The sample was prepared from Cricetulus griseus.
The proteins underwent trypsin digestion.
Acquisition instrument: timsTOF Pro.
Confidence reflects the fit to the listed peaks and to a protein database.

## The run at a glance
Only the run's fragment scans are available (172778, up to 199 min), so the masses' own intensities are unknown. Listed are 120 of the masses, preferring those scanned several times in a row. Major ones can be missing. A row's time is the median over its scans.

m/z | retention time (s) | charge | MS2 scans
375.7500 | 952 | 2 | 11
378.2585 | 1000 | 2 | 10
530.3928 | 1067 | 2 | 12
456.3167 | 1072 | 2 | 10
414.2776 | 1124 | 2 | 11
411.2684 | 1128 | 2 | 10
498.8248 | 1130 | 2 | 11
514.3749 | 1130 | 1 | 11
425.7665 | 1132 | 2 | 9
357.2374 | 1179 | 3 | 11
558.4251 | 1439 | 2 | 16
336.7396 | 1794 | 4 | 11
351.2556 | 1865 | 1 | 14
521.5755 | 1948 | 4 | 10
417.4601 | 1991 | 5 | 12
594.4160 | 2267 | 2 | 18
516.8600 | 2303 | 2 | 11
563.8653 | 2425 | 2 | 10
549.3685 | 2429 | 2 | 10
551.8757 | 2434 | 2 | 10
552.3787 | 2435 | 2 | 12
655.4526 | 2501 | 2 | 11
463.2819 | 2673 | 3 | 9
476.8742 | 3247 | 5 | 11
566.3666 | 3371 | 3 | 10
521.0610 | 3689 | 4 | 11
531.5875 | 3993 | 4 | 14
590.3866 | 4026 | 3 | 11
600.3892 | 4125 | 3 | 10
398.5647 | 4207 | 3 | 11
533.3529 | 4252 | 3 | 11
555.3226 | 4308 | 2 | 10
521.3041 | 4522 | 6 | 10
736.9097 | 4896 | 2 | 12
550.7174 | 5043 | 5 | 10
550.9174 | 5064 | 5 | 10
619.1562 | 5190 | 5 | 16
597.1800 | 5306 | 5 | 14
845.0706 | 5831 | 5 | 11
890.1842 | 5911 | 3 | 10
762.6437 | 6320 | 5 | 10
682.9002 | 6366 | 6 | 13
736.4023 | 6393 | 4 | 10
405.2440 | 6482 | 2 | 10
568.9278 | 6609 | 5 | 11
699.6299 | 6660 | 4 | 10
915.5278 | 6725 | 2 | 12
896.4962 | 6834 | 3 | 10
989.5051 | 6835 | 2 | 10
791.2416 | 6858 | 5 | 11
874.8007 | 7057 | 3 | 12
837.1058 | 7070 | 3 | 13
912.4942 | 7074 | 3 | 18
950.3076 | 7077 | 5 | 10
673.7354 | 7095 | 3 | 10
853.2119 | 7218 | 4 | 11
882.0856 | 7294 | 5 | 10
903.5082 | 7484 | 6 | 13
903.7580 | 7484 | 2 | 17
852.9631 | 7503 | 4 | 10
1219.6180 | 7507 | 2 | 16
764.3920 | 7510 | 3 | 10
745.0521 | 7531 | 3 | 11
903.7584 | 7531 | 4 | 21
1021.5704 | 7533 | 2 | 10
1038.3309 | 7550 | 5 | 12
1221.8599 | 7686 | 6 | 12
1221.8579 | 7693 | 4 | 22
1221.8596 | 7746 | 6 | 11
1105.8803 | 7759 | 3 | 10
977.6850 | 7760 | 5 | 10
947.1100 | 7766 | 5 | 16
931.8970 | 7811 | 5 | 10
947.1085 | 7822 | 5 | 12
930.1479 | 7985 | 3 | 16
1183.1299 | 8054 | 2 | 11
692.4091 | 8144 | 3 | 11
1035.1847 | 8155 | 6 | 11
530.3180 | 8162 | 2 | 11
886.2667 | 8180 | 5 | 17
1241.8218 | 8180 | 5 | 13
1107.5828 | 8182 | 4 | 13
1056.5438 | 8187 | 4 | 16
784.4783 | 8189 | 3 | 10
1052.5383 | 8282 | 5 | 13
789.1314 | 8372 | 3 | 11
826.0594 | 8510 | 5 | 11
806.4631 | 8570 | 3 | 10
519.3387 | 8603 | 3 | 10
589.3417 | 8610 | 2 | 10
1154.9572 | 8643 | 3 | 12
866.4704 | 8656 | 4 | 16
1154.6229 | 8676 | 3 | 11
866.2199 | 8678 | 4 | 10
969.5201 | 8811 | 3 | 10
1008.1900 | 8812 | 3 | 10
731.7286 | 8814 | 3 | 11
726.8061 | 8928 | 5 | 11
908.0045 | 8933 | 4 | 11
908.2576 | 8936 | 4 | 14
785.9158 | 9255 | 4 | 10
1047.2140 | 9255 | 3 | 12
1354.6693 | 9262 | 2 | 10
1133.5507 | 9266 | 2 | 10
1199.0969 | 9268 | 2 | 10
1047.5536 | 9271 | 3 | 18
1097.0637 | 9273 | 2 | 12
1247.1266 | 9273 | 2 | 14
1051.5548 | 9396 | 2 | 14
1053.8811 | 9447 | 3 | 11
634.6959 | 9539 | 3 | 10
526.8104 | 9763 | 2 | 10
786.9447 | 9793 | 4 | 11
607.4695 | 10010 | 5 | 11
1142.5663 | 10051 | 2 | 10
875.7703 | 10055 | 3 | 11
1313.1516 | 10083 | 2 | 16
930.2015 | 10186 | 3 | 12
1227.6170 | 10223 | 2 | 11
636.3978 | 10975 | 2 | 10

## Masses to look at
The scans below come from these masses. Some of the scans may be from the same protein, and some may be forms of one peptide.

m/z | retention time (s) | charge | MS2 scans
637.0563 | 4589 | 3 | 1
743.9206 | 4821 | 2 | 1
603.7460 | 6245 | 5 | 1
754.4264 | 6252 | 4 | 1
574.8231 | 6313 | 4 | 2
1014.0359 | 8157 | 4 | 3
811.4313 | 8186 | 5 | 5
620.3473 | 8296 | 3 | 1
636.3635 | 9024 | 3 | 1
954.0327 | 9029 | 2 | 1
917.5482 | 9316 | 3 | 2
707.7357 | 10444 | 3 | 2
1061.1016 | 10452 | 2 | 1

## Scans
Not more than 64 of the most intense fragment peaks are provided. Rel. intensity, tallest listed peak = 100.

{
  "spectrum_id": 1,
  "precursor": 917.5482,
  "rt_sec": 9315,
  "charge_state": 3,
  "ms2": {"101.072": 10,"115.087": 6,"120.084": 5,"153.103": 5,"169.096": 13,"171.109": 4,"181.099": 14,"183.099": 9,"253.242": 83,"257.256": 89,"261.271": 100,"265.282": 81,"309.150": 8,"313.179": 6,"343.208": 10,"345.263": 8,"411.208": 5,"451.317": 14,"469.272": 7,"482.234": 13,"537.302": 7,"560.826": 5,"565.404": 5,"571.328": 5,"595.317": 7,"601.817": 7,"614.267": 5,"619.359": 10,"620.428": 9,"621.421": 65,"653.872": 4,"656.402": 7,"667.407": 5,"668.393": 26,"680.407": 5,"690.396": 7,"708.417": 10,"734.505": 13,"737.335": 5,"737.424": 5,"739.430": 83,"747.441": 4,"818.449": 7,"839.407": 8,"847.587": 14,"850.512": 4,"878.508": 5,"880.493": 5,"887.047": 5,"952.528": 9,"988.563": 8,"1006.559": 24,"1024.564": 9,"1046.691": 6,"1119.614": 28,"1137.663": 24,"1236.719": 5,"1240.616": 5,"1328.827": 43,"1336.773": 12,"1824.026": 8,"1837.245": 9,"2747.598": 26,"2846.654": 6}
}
Matches:
1. (tmtpro)-YTVAPTSLVVSPGQQALLGLK(tmtpro)	0.99
Source protein: Transmembrane protein 209 (Tmem209, A0A9J7F3K0)
Ion assignments: immonium Q (101.072), y1 (451.317), internal PGQQA (482.234), internal PGQQAL (595.317), y3 (621.421), y10-17(2+) (656.402), b3 (668.393), y11(2+) (708.417), y4 (734.505), b4 (739.430), y5 (847.587), b7-18 (1006.559), b7 (1024.564), y7 (1046.691), b8 (1137.663), b9 (1236.719), y10 (1328.827)

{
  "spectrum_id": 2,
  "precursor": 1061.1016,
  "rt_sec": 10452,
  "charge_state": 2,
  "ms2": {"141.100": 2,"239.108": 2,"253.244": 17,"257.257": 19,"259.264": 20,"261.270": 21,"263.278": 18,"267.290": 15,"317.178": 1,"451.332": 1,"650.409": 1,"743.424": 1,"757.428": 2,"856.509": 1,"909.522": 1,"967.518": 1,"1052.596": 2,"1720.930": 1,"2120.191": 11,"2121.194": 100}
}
Matches:
1. (tmtpro)-TLMSMVANLLYEK(tmtpro)	0.85
Source protein: Proteasome subunit beta (Psmb3, A0A3L7HBQ0)
Ion assignments: y3 (743.424), y4 (856.509), b6 (967.518), prec-17(2+) (1052.596), prec (2121.194)

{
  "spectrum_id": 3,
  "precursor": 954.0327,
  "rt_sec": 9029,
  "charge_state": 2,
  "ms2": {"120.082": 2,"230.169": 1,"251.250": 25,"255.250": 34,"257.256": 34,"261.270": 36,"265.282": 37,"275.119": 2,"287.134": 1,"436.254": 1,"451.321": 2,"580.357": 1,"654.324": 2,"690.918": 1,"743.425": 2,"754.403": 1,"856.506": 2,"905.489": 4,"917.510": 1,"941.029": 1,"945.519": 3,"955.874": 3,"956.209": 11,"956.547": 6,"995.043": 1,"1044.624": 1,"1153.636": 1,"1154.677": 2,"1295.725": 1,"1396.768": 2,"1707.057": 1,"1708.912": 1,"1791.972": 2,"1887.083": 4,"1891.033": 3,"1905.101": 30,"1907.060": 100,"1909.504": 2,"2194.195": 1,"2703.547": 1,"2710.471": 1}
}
Matches:
1. (tmtpro)-MSMVANLLYEK(tmtpro)	0.90
Source protein: Proteasome subunit beta (Psmb3, A0A3L7HBQ0)
Ion assignments: b1 (436.254), y1 (451.321), y2 (580.357), b3 (654.324), y3 (743.425), y4 (856.506), prec-17(2+) (945.519), y7 (1154.677), prec (1907.060)

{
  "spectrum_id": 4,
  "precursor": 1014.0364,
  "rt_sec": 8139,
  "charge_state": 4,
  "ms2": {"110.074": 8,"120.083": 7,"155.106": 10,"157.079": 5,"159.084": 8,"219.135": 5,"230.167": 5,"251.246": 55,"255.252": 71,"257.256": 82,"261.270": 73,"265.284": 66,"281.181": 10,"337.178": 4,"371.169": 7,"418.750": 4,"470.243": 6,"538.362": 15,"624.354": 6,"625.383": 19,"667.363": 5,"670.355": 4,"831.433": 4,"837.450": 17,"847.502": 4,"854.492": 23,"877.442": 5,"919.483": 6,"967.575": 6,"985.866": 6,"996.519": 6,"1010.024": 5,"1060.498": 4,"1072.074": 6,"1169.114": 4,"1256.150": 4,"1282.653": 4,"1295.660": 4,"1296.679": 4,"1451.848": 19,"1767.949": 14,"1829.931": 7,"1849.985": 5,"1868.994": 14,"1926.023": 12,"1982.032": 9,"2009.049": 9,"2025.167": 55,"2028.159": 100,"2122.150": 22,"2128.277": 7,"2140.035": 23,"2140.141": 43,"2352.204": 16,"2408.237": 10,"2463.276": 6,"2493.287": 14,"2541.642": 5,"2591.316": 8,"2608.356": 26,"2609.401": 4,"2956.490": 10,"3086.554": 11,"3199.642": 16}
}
Matches:
1. (tmtpro)-K(tmtpro)GDIVHC(cam)WYTGTLPDGTVFDTNIQTSSK(tmtpro)	0.90
Source protein: peptidylprolyl isomerase (Fkbp3, A0A8C2MYU6)
Ion assignments: immonium H (110.074), immonium F (120.083), y3 (625.383), y5 (854.492), b19(3+) (919.483), y6 (967.575), b18-17(2+) (1296.679), b9 (1767.949), b10 (1868.994), b11 (1926.023), b12-18 (2009.049), b13-18 (2122.150), b13 (2140.141), b15 (2352.204), b17-17 (2493.287), b22 (3086.554), b23 (3199.642)

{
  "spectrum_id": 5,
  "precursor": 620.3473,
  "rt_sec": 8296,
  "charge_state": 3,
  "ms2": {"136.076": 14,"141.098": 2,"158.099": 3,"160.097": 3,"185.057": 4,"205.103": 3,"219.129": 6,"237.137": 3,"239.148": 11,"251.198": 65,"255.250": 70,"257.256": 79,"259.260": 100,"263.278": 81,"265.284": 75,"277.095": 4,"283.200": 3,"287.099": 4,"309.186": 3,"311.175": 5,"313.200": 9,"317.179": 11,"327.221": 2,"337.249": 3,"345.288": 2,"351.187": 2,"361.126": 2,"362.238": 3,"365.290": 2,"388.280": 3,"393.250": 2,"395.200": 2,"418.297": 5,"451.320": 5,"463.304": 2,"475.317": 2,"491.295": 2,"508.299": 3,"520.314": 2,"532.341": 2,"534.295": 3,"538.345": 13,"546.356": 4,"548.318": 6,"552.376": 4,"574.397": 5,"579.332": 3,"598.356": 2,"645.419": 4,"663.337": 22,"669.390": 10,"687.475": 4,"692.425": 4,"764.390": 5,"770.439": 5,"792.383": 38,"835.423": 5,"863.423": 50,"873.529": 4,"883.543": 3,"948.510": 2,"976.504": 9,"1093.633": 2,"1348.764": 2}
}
Matches:
1. (tmtpro)-GWDEALLTMSK(tmtpro)	0.99
Source protein: peptidylprolyl isomerase (Fkbp3, A0A8C2MYU6)
Ion assignments: b1 (362.238), y1 (451.320), a2 (520.314), y2 (538.345), b2 (548.318), b3 (663.337), y3 (669.390), a4 (764.390), y4 (770.439), b4 (792.383), a5 (835.423), b5 (863.423), a6 (948.510), b6 (976.504)

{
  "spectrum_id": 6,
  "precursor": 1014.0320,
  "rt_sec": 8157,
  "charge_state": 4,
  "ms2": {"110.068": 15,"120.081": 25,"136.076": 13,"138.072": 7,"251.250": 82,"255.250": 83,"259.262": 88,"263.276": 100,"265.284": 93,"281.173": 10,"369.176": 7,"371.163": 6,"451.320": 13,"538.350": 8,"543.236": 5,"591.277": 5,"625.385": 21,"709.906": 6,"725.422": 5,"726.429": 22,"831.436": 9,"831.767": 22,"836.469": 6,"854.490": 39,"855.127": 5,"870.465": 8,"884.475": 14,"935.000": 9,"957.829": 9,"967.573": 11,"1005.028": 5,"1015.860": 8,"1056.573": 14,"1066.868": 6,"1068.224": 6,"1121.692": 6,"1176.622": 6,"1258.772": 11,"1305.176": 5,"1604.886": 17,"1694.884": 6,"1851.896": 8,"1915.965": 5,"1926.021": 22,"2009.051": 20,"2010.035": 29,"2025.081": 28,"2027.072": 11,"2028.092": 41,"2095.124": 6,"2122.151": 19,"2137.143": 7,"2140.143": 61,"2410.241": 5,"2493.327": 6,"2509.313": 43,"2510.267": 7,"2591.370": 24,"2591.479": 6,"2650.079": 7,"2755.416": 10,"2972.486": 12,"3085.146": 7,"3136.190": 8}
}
The same precursor as scan 4 and at about the same time. Recurring here: that scan's b11, b13, y3, y5 and y6.
Matches:
1. (tmtpro)-K(tmtpro)GDIVHC(cam)WYTGTLPDGTVFDTNIQTSSK(tmtpro)	0.99
Source protein: peptidylprolyl isomerase (Fkbp3, A0A8C2MYU6)
Ion assignments: immonium F (120.081), immonium Y (136.076), y1 (451.320), y2 (538.350), y3 (625.385), b7(2+) (709.906), y4 (726.429), y5-18 (836.469), y5 (854.490), b18(3+) (870.465), b9(2+) (884.475), b10(2+) (935.000), b20(3+) (957.829), y6 (967.573), b12-18(2+) (1005.028), b15(2+) (1176.622), b6 (1258.772), b18(2+) (1305.176), b8 (1604.886), b11 (1926.021), b12-18 (2009.051), b12-17 (2010.035), b12 (2027.072), b13-18 (2122.151), b13 (2140.143), b17 (2510.267), b18-18 (2591.370), b21 (2972.486)

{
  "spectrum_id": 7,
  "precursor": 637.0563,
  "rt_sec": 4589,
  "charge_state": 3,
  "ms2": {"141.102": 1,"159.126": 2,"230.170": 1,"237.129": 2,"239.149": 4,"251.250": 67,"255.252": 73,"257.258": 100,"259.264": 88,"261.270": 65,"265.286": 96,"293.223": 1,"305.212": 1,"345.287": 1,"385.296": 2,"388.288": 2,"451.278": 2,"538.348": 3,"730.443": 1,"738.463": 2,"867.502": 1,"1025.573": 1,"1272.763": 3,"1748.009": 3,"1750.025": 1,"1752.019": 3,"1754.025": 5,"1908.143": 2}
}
Matches:
1. (tmtpro)-FK(tmtpro)GTETVSK(tmtpro)	0.90
Source protein: peptidylprolyl isomerase (Fkbp3, A0A8C2MYU6)
Ion assignments: tag ion (305.212), y2 (538.348), y4 (738.463), y5 (867.502), y7 (1025.573)

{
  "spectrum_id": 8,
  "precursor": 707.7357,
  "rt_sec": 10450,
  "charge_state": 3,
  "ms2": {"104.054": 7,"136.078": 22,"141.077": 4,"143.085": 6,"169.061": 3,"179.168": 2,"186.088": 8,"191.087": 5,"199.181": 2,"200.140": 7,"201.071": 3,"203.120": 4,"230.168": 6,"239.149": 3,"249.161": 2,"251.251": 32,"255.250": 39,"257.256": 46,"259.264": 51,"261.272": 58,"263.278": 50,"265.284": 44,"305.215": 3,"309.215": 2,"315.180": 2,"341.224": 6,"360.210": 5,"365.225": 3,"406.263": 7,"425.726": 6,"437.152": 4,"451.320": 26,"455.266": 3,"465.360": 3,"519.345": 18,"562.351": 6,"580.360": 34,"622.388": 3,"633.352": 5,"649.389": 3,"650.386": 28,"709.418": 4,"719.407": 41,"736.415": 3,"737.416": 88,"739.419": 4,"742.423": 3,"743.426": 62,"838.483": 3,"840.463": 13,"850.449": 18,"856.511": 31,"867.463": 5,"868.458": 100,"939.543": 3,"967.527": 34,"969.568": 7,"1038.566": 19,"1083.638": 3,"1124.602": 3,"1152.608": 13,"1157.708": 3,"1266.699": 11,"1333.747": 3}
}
The same neutral mass as scan 2, in a different charge state and at about the same time. Shared peaks include scan 2's b6, y3 and y4.
Matches:
1. (tmtpro)-TLMSMVANLLYEK(tmtpro)	0.99
Source protein: Proteasome subunit beta (Psmb3, A0A3L7HBQ0)
Ion assignments: immonium M (104.054), immonium Y (136.078), internal AN (186.088), tag ion (305.215), b1 (406.263), y1 (451.320), b2 (519.345), y2-18 (562.351), y2 (580.360), a3 (622.388), b3 (650.386), b4-18 (719.407), y10(2+) (736.415), b4 (737.416), y3 (743.426), a5 (840.463), b5-18 (850.449), y4 (856.511), b5 (868.458), b6 (967.527), b7 (1038.566), y6 (1083.638), b8 (1152.608)

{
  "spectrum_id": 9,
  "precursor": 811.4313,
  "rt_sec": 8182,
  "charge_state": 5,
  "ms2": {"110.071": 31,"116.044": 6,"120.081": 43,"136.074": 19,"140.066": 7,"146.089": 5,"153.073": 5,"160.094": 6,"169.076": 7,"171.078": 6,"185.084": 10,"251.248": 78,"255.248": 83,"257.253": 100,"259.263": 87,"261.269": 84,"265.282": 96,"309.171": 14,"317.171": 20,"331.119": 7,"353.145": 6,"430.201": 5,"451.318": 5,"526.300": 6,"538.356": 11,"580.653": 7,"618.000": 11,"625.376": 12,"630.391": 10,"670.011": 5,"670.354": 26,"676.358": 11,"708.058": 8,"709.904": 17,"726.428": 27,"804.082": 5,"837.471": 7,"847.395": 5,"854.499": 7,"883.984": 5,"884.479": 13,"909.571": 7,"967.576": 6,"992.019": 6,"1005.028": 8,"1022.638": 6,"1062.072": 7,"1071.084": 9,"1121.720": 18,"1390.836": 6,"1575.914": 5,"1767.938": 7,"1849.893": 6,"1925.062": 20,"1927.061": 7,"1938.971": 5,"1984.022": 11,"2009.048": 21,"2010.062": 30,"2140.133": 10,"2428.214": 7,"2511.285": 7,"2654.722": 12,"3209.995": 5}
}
Same neutral mass as scan 4, at another charge. Shared peaks include that scan's b9, b13, y3, y5 and y6.
Matches:
1. (tmtpro)-K(tmtpro)GDIVHC(cam)WYTGTLPDGTVFDTNIQTSSK(tmtpro)	0.90
Source protein: peptidylprolyl isomerase (Fkbp3, A0A8C2MYU6)
Ion assignments: immonium H (110.071), immonium F (120.081), immonium Y (136.074), y1 (451.318), y2 (538.356), y3 (625.376), b12(3+) (676.358), b7(2+) (709.904), y4 (726.428), y5-17 (837.471), y5 (854.499), b9(2+) (884.479), b3 (909.571), y6 (967.576), b12-18(2+) (1005.028), b4 (1022.638), b13-17(2+) (1062.072), b5 (1121.720), b9 (1767.938), b12-18 (2009.048), b12-17 (2010.062), b13 (2140.133)

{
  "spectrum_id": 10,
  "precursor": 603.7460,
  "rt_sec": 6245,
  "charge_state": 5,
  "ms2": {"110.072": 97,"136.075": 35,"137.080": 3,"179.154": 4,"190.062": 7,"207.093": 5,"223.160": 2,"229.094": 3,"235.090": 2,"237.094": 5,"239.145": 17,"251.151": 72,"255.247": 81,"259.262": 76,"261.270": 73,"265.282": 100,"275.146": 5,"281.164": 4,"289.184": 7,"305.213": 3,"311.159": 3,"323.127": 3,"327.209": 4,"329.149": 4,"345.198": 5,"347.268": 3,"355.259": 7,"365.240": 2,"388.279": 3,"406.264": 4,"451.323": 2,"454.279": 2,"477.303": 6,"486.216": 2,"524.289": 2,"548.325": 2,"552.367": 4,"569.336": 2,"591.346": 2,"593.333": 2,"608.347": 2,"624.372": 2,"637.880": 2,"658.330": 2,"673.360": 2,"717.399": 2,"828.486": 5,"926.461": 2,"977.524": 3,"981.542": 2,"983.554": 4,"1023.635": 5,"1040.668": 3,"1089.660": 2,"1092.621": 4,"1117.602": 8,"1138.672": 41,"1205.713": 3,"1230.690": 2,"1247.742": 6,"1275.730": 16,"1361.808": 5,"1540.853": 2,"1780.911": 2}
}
Matches:
1. (tmtpro)-TANK(tmtpro)DHLVTAYNHLFETK(tmtpro)	0.99
Source protein: peptidylprolyl isomerase (Fkbp3, A0A8C2MYU6)
Ion assignments: immonium H (110.072), immonium Y (136.075), immonium Y+i (137.080), tag ion (305.213), b1 (406.264), y1 (451.323), b2 (477.303), y2 (552.367), b3 (591.346), b11(3+) (608.347), y4 (828.486), b4 (1023.635), b5 (1138.672), a6 (1247.742), b6 (1275.730)

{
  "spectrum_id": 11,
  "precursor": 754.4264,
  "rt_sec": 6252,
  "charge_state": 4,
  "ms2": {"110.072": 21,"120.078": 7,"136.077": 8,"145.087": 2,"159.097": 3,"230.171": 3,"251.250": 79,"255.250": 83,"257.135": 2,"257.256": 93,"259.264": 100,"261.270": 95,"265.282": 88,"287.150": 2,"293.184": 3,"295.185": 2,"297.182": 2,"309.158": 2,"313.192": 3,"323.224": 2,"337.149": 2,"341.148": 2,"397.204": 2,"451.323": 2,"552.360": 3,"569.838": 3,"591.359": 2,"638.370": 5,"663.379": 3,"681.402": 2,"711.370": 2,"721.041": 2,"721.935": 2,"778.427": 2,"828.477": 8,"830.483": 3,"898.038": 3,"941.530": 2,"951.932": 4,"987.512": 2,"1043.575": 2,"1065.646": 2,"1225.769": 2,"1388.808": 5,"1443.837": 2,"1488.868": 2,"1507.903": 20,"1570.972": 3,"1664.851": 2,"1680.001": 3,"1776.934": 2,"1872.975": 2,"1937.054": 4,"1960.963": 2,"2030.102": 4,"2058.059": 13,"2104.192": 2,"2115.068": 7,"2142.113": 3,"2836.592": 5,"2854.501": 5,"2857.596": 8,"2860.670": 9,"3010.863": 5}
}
The same neutral mass as scan 10, at another charge and at about the same time. The peaks in common include scan 10's y1, y2 and y4.
Matches:
1. (tmtpro)-TANK(tmtpro)DHLVTAYNHLFETK(tmtpro)	0.90
Source protein: peptidylprolyl isomerase (Fkbp3, A0A8C2MYU6)
Ion assignments: immonium H (110.072), immonium F (120.078), immonium Y (136.077), y1 (451.323), y2 (552.360), b5(2+) (569.838), b6(2+) (638.370), y3 (681.402), y4 (828.477), b10(2+) (830.483), y14-18(2+) (987.512), b7 (1388.808), b12 (1937.054)

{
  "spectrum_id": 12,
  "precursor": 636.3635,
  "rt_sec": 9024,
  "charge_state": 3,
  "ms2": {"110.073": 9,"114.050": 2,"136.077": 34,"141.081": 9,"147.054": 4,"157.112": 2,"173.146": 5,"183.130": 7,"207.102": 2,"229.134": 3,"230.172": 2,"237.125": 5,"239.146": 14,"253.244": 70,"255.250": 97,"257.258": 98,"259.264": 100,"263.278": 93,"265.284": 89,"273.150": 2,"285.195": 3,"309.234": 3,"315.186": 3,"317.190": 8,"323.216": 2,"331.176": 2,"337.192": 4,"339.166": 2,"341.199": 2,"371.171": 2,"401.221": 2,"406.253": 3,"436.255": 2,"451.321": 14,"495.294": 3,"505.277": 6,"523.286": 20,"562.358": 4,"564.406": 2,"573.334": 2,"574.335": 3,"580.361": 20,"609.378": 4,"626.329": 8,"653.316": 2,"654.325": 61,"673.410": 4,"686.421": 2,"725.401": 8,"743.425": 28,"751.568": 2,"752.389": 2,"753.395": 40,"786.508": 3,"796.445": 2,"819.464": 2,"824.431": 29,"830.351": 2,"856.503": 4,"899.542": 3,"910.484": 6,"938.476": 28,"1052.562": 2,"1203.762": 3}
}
The same neutral mass as scan 3, in a different charge state and at about the same time. Recurring here: scan 3's b1, b3, y1, y2, y3 and y4.
Matches:
1. (tmtpro)-MSMVANLLYEK(tmtpro)	0.90
Source protein: Proteasome subunit beta (Psmb3, A0A3L7HBQ0)
Ion assignments: immonium Y (136.077), b1 (436.255), y1 (451.321), a2 (495.294), b2-18 (505.277), b2 (523.286), y2 (580.361), a3 (626.329), b3 (654.325), a4 (725.401), y3 (743.425), b4 (753.395), b5 (824.431), y4 (856.503), a6 (910.484), b6 (938.476)

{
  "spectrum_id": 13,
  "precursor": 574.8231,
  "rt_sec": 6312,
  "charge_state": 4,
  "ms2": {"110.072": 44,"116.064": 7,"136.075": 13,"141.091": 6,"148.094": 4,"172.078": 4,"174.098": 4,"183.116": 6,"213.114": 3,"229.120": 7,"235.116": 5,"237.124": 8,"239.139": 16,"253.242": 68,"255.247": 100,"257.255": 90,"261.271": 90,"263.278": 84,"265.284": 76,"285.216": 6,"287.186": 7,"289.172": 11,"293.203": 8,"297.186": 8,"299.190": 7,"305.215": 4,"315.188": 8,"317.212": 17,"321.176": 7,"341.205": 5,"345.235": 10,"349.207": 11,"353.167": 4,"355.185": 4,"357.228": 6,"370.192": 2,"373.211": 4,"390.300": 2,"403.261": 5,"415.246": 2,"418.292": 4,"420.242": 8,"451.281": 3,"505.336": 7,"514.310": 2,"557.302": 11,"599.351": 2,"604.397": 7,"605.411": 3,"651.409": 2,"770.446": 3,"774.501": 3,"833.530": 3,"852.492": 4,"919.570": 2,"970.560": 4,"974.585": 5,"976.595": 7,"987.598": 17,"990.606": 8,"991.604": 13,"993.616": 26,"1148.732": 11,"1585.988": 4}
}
Matches:
1. (tmtpro)-DHLVTAYNHLFETK(tmtpro)	0.60
Source protein: peptidylprolyl isomerase (Fkbp3, A0A8C2MYU6), if the peptide is right
Ion assignments: immonium H (110.072), immonium Y (136.075), tag ion (305.215), y3(2+) (341.205), b1 (420.242), b2 (557.302), b5-18 (852.492)

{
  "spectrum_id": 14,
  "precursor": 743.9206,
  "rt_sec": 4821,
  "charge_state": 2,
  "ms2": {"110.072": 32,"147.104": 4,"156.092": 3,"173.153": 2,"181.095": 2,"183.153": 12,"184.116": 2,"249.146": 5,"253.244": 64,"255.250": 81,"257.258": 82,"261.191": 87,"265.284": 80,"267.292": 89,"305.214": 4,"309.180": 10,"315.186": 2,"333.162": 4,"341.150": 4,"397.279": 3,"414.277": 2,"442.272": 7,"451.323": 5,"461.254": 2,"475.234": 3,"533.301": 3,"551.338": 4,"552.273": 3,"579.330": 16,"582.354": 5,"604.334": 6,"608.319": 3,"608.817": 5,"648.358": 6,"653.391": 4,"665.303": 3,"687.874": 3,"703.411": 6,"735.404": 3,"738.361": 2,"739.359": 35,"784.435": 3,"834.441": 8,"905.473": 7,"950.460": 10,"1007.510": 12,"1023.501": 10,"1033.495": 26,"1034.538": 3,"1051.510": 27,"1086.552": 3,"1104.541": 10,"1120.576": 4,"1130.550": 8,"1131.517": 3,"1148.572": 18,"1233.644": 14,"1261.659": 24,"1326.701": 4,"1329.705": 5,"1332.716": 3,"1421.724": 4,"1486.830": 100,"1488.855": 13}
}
Matches:
1. (tmtpro)-NGGAVMAMK(tmtpro)	0.80
Source protein: Proteasome subunit beta (Psmb3, A0A3L7HBQ0), if the peptide is right
Ion assignments: tag ion (305.214), y1 (451.323), b3 (533.301), y2 (582.354), b4 (604.334), y3 (653.391), b5 (703.411), prec-17(2+) (735.404), y4 (784.435), b6 (834.441), b7 (905.473), prec (1486.830)

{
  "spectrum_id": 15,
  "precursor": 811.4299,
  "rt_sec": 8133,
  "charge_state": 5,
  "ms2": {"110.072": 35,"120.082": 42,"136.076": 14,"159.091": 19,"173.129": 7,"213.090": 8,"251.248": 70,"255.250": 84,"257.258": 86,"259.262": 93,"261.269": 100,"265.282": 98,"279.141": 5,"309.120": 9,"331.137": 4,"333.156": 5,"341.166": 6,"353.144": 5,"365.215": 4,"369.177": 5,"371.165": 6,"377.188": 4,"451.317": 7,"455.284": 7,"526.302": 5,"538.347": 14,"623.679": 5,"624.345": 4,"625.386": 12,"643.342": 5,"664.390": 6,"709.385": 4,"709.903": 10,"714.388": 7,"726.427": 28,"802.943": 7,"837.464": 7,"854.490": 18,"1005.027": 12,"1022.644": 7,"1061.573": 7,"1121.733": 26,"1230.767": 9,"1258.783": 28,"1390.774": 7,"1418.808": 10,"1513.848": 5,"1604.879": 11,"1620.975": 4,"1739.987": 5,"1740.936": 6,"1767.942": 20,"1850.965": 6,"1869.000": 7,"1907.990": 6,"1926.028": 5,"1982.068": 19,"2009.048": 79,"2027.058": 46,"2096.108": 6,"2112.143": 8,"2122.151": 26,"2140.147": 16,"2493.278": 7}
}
Same neutral mass as scan 4, in a different charge state and at about the same time. Recurring here: that scan's b9, b10, b11, b13, y3 and y5.
Matches:
1. (tmtpro)-K(tmtpro)GDIVHC(cam)WYTGTLPDGTVFDTNIQTSSK(tmtpro)	0.99
Source protein: peptidylprolyl isomerase (Fkbp3, A0A8C2MYU6)
Ion assignments: immonium H (110.072), immonium F (120.082), immonium Y (136.076), immonium W (159.091), y1 (451.317), b3(2+) (455.284), y2 (538.347), y3 (625.386), b7(2+) (709.903), y4 (726.427), b8(2+) (802.943), y5-17 (837.464), y5 (854.490), b12-18(2+) (1005.027), b4 (1022.644), b13-18(2+) (1061.573), b6 (1258.783), b7 (1418.808), b8 (1604.879), b9 (1767.942), b10-18 (1850.965), b10 (1869.000), b11-18 (1907.990), b11 (1926.028), b12-18 (2009.048), b12 (2027.058), a13 (2112.143), b13-18 (2122.151), b13 (2140.147), b17-17 (2493.278)

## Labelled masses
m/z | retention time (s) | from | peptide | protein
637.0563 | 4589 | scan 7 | (tmtpro)-FK(tmtpro)GTETVSK(tmtpro) | Fkbp3
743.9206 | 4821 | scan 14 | (tmtpro)-NGGAVMAMK(tmtpro) (uncertain) | Psmb3, if the peptide is right
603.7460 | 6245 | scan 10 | (tmtpro)-TANK(tmtpro)DHLVTAYNHLFETK(tmtpro) | Fkbp3
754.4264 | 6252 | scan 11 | (tmtpro)-TANK(tmtpro)DHLVTAYNHLFETK(tmtpro) | Fkbp3
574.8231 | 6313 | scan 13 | (tmtpro)-DHLVTAYNHLFETK(tmtpro) (uncertain) | Fkbp3, if the peptide is right
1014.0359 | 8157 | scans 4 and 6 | (tmtpro)-K(tmtpro)GDIVHC(cam)WYTGTLPDGTVFDTNIQTSSK(tmtpro) | Fkbp3
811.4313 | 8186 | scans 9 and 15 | (tmtpro)-K(tmtpro)GDIVHC(cam)WYTGTLPDGTVFDTNIQTSSK(tmtpro) | Fkbp3
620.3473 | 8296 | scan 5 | (tmtpro)-GWDEALLTMSK(tmtpro) | Fkbp3
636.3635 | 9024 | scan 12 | (tmtpro)-MSMVANLLYEK(tmtpro) | Psmb3
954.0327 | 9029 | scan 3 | (tmtpro)-MSMVANLLYEK(tmtpro) | Psmb3
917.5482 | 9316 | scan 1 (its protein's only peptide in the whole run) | (tmtpro)-YTVAPTSLVVSPGQQALLGLK(tmtpro) | Tmem209 (rests on one peptide)
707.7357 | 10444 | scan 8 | (tmtpro)-TLMSMVANLLYEK(tmtpro) | Psmb3
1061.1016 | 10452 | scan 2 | (tmtpro)-TLMSMVANLLYEK(tmtpro) | Psmb3

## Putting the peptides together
- Scans 2, 3, 8 and 12: 2 peptides of Proteasome subunit beta (Psmb3, A0A3L7HBQ0). These scans cover residues 86-98 of its 205 residues. Scan 14 may belong here too.
- Scans 4, 5, 6, 7, 9, 10, 11 and 15: 4 peptides of peptidylprolyl isomerase (Fkbp3, A0A8C2MYU6). These scans cover residues 53-70, 72-80, 127-154 and 174-184 of its 224 residues. Scan 13 may belong here too.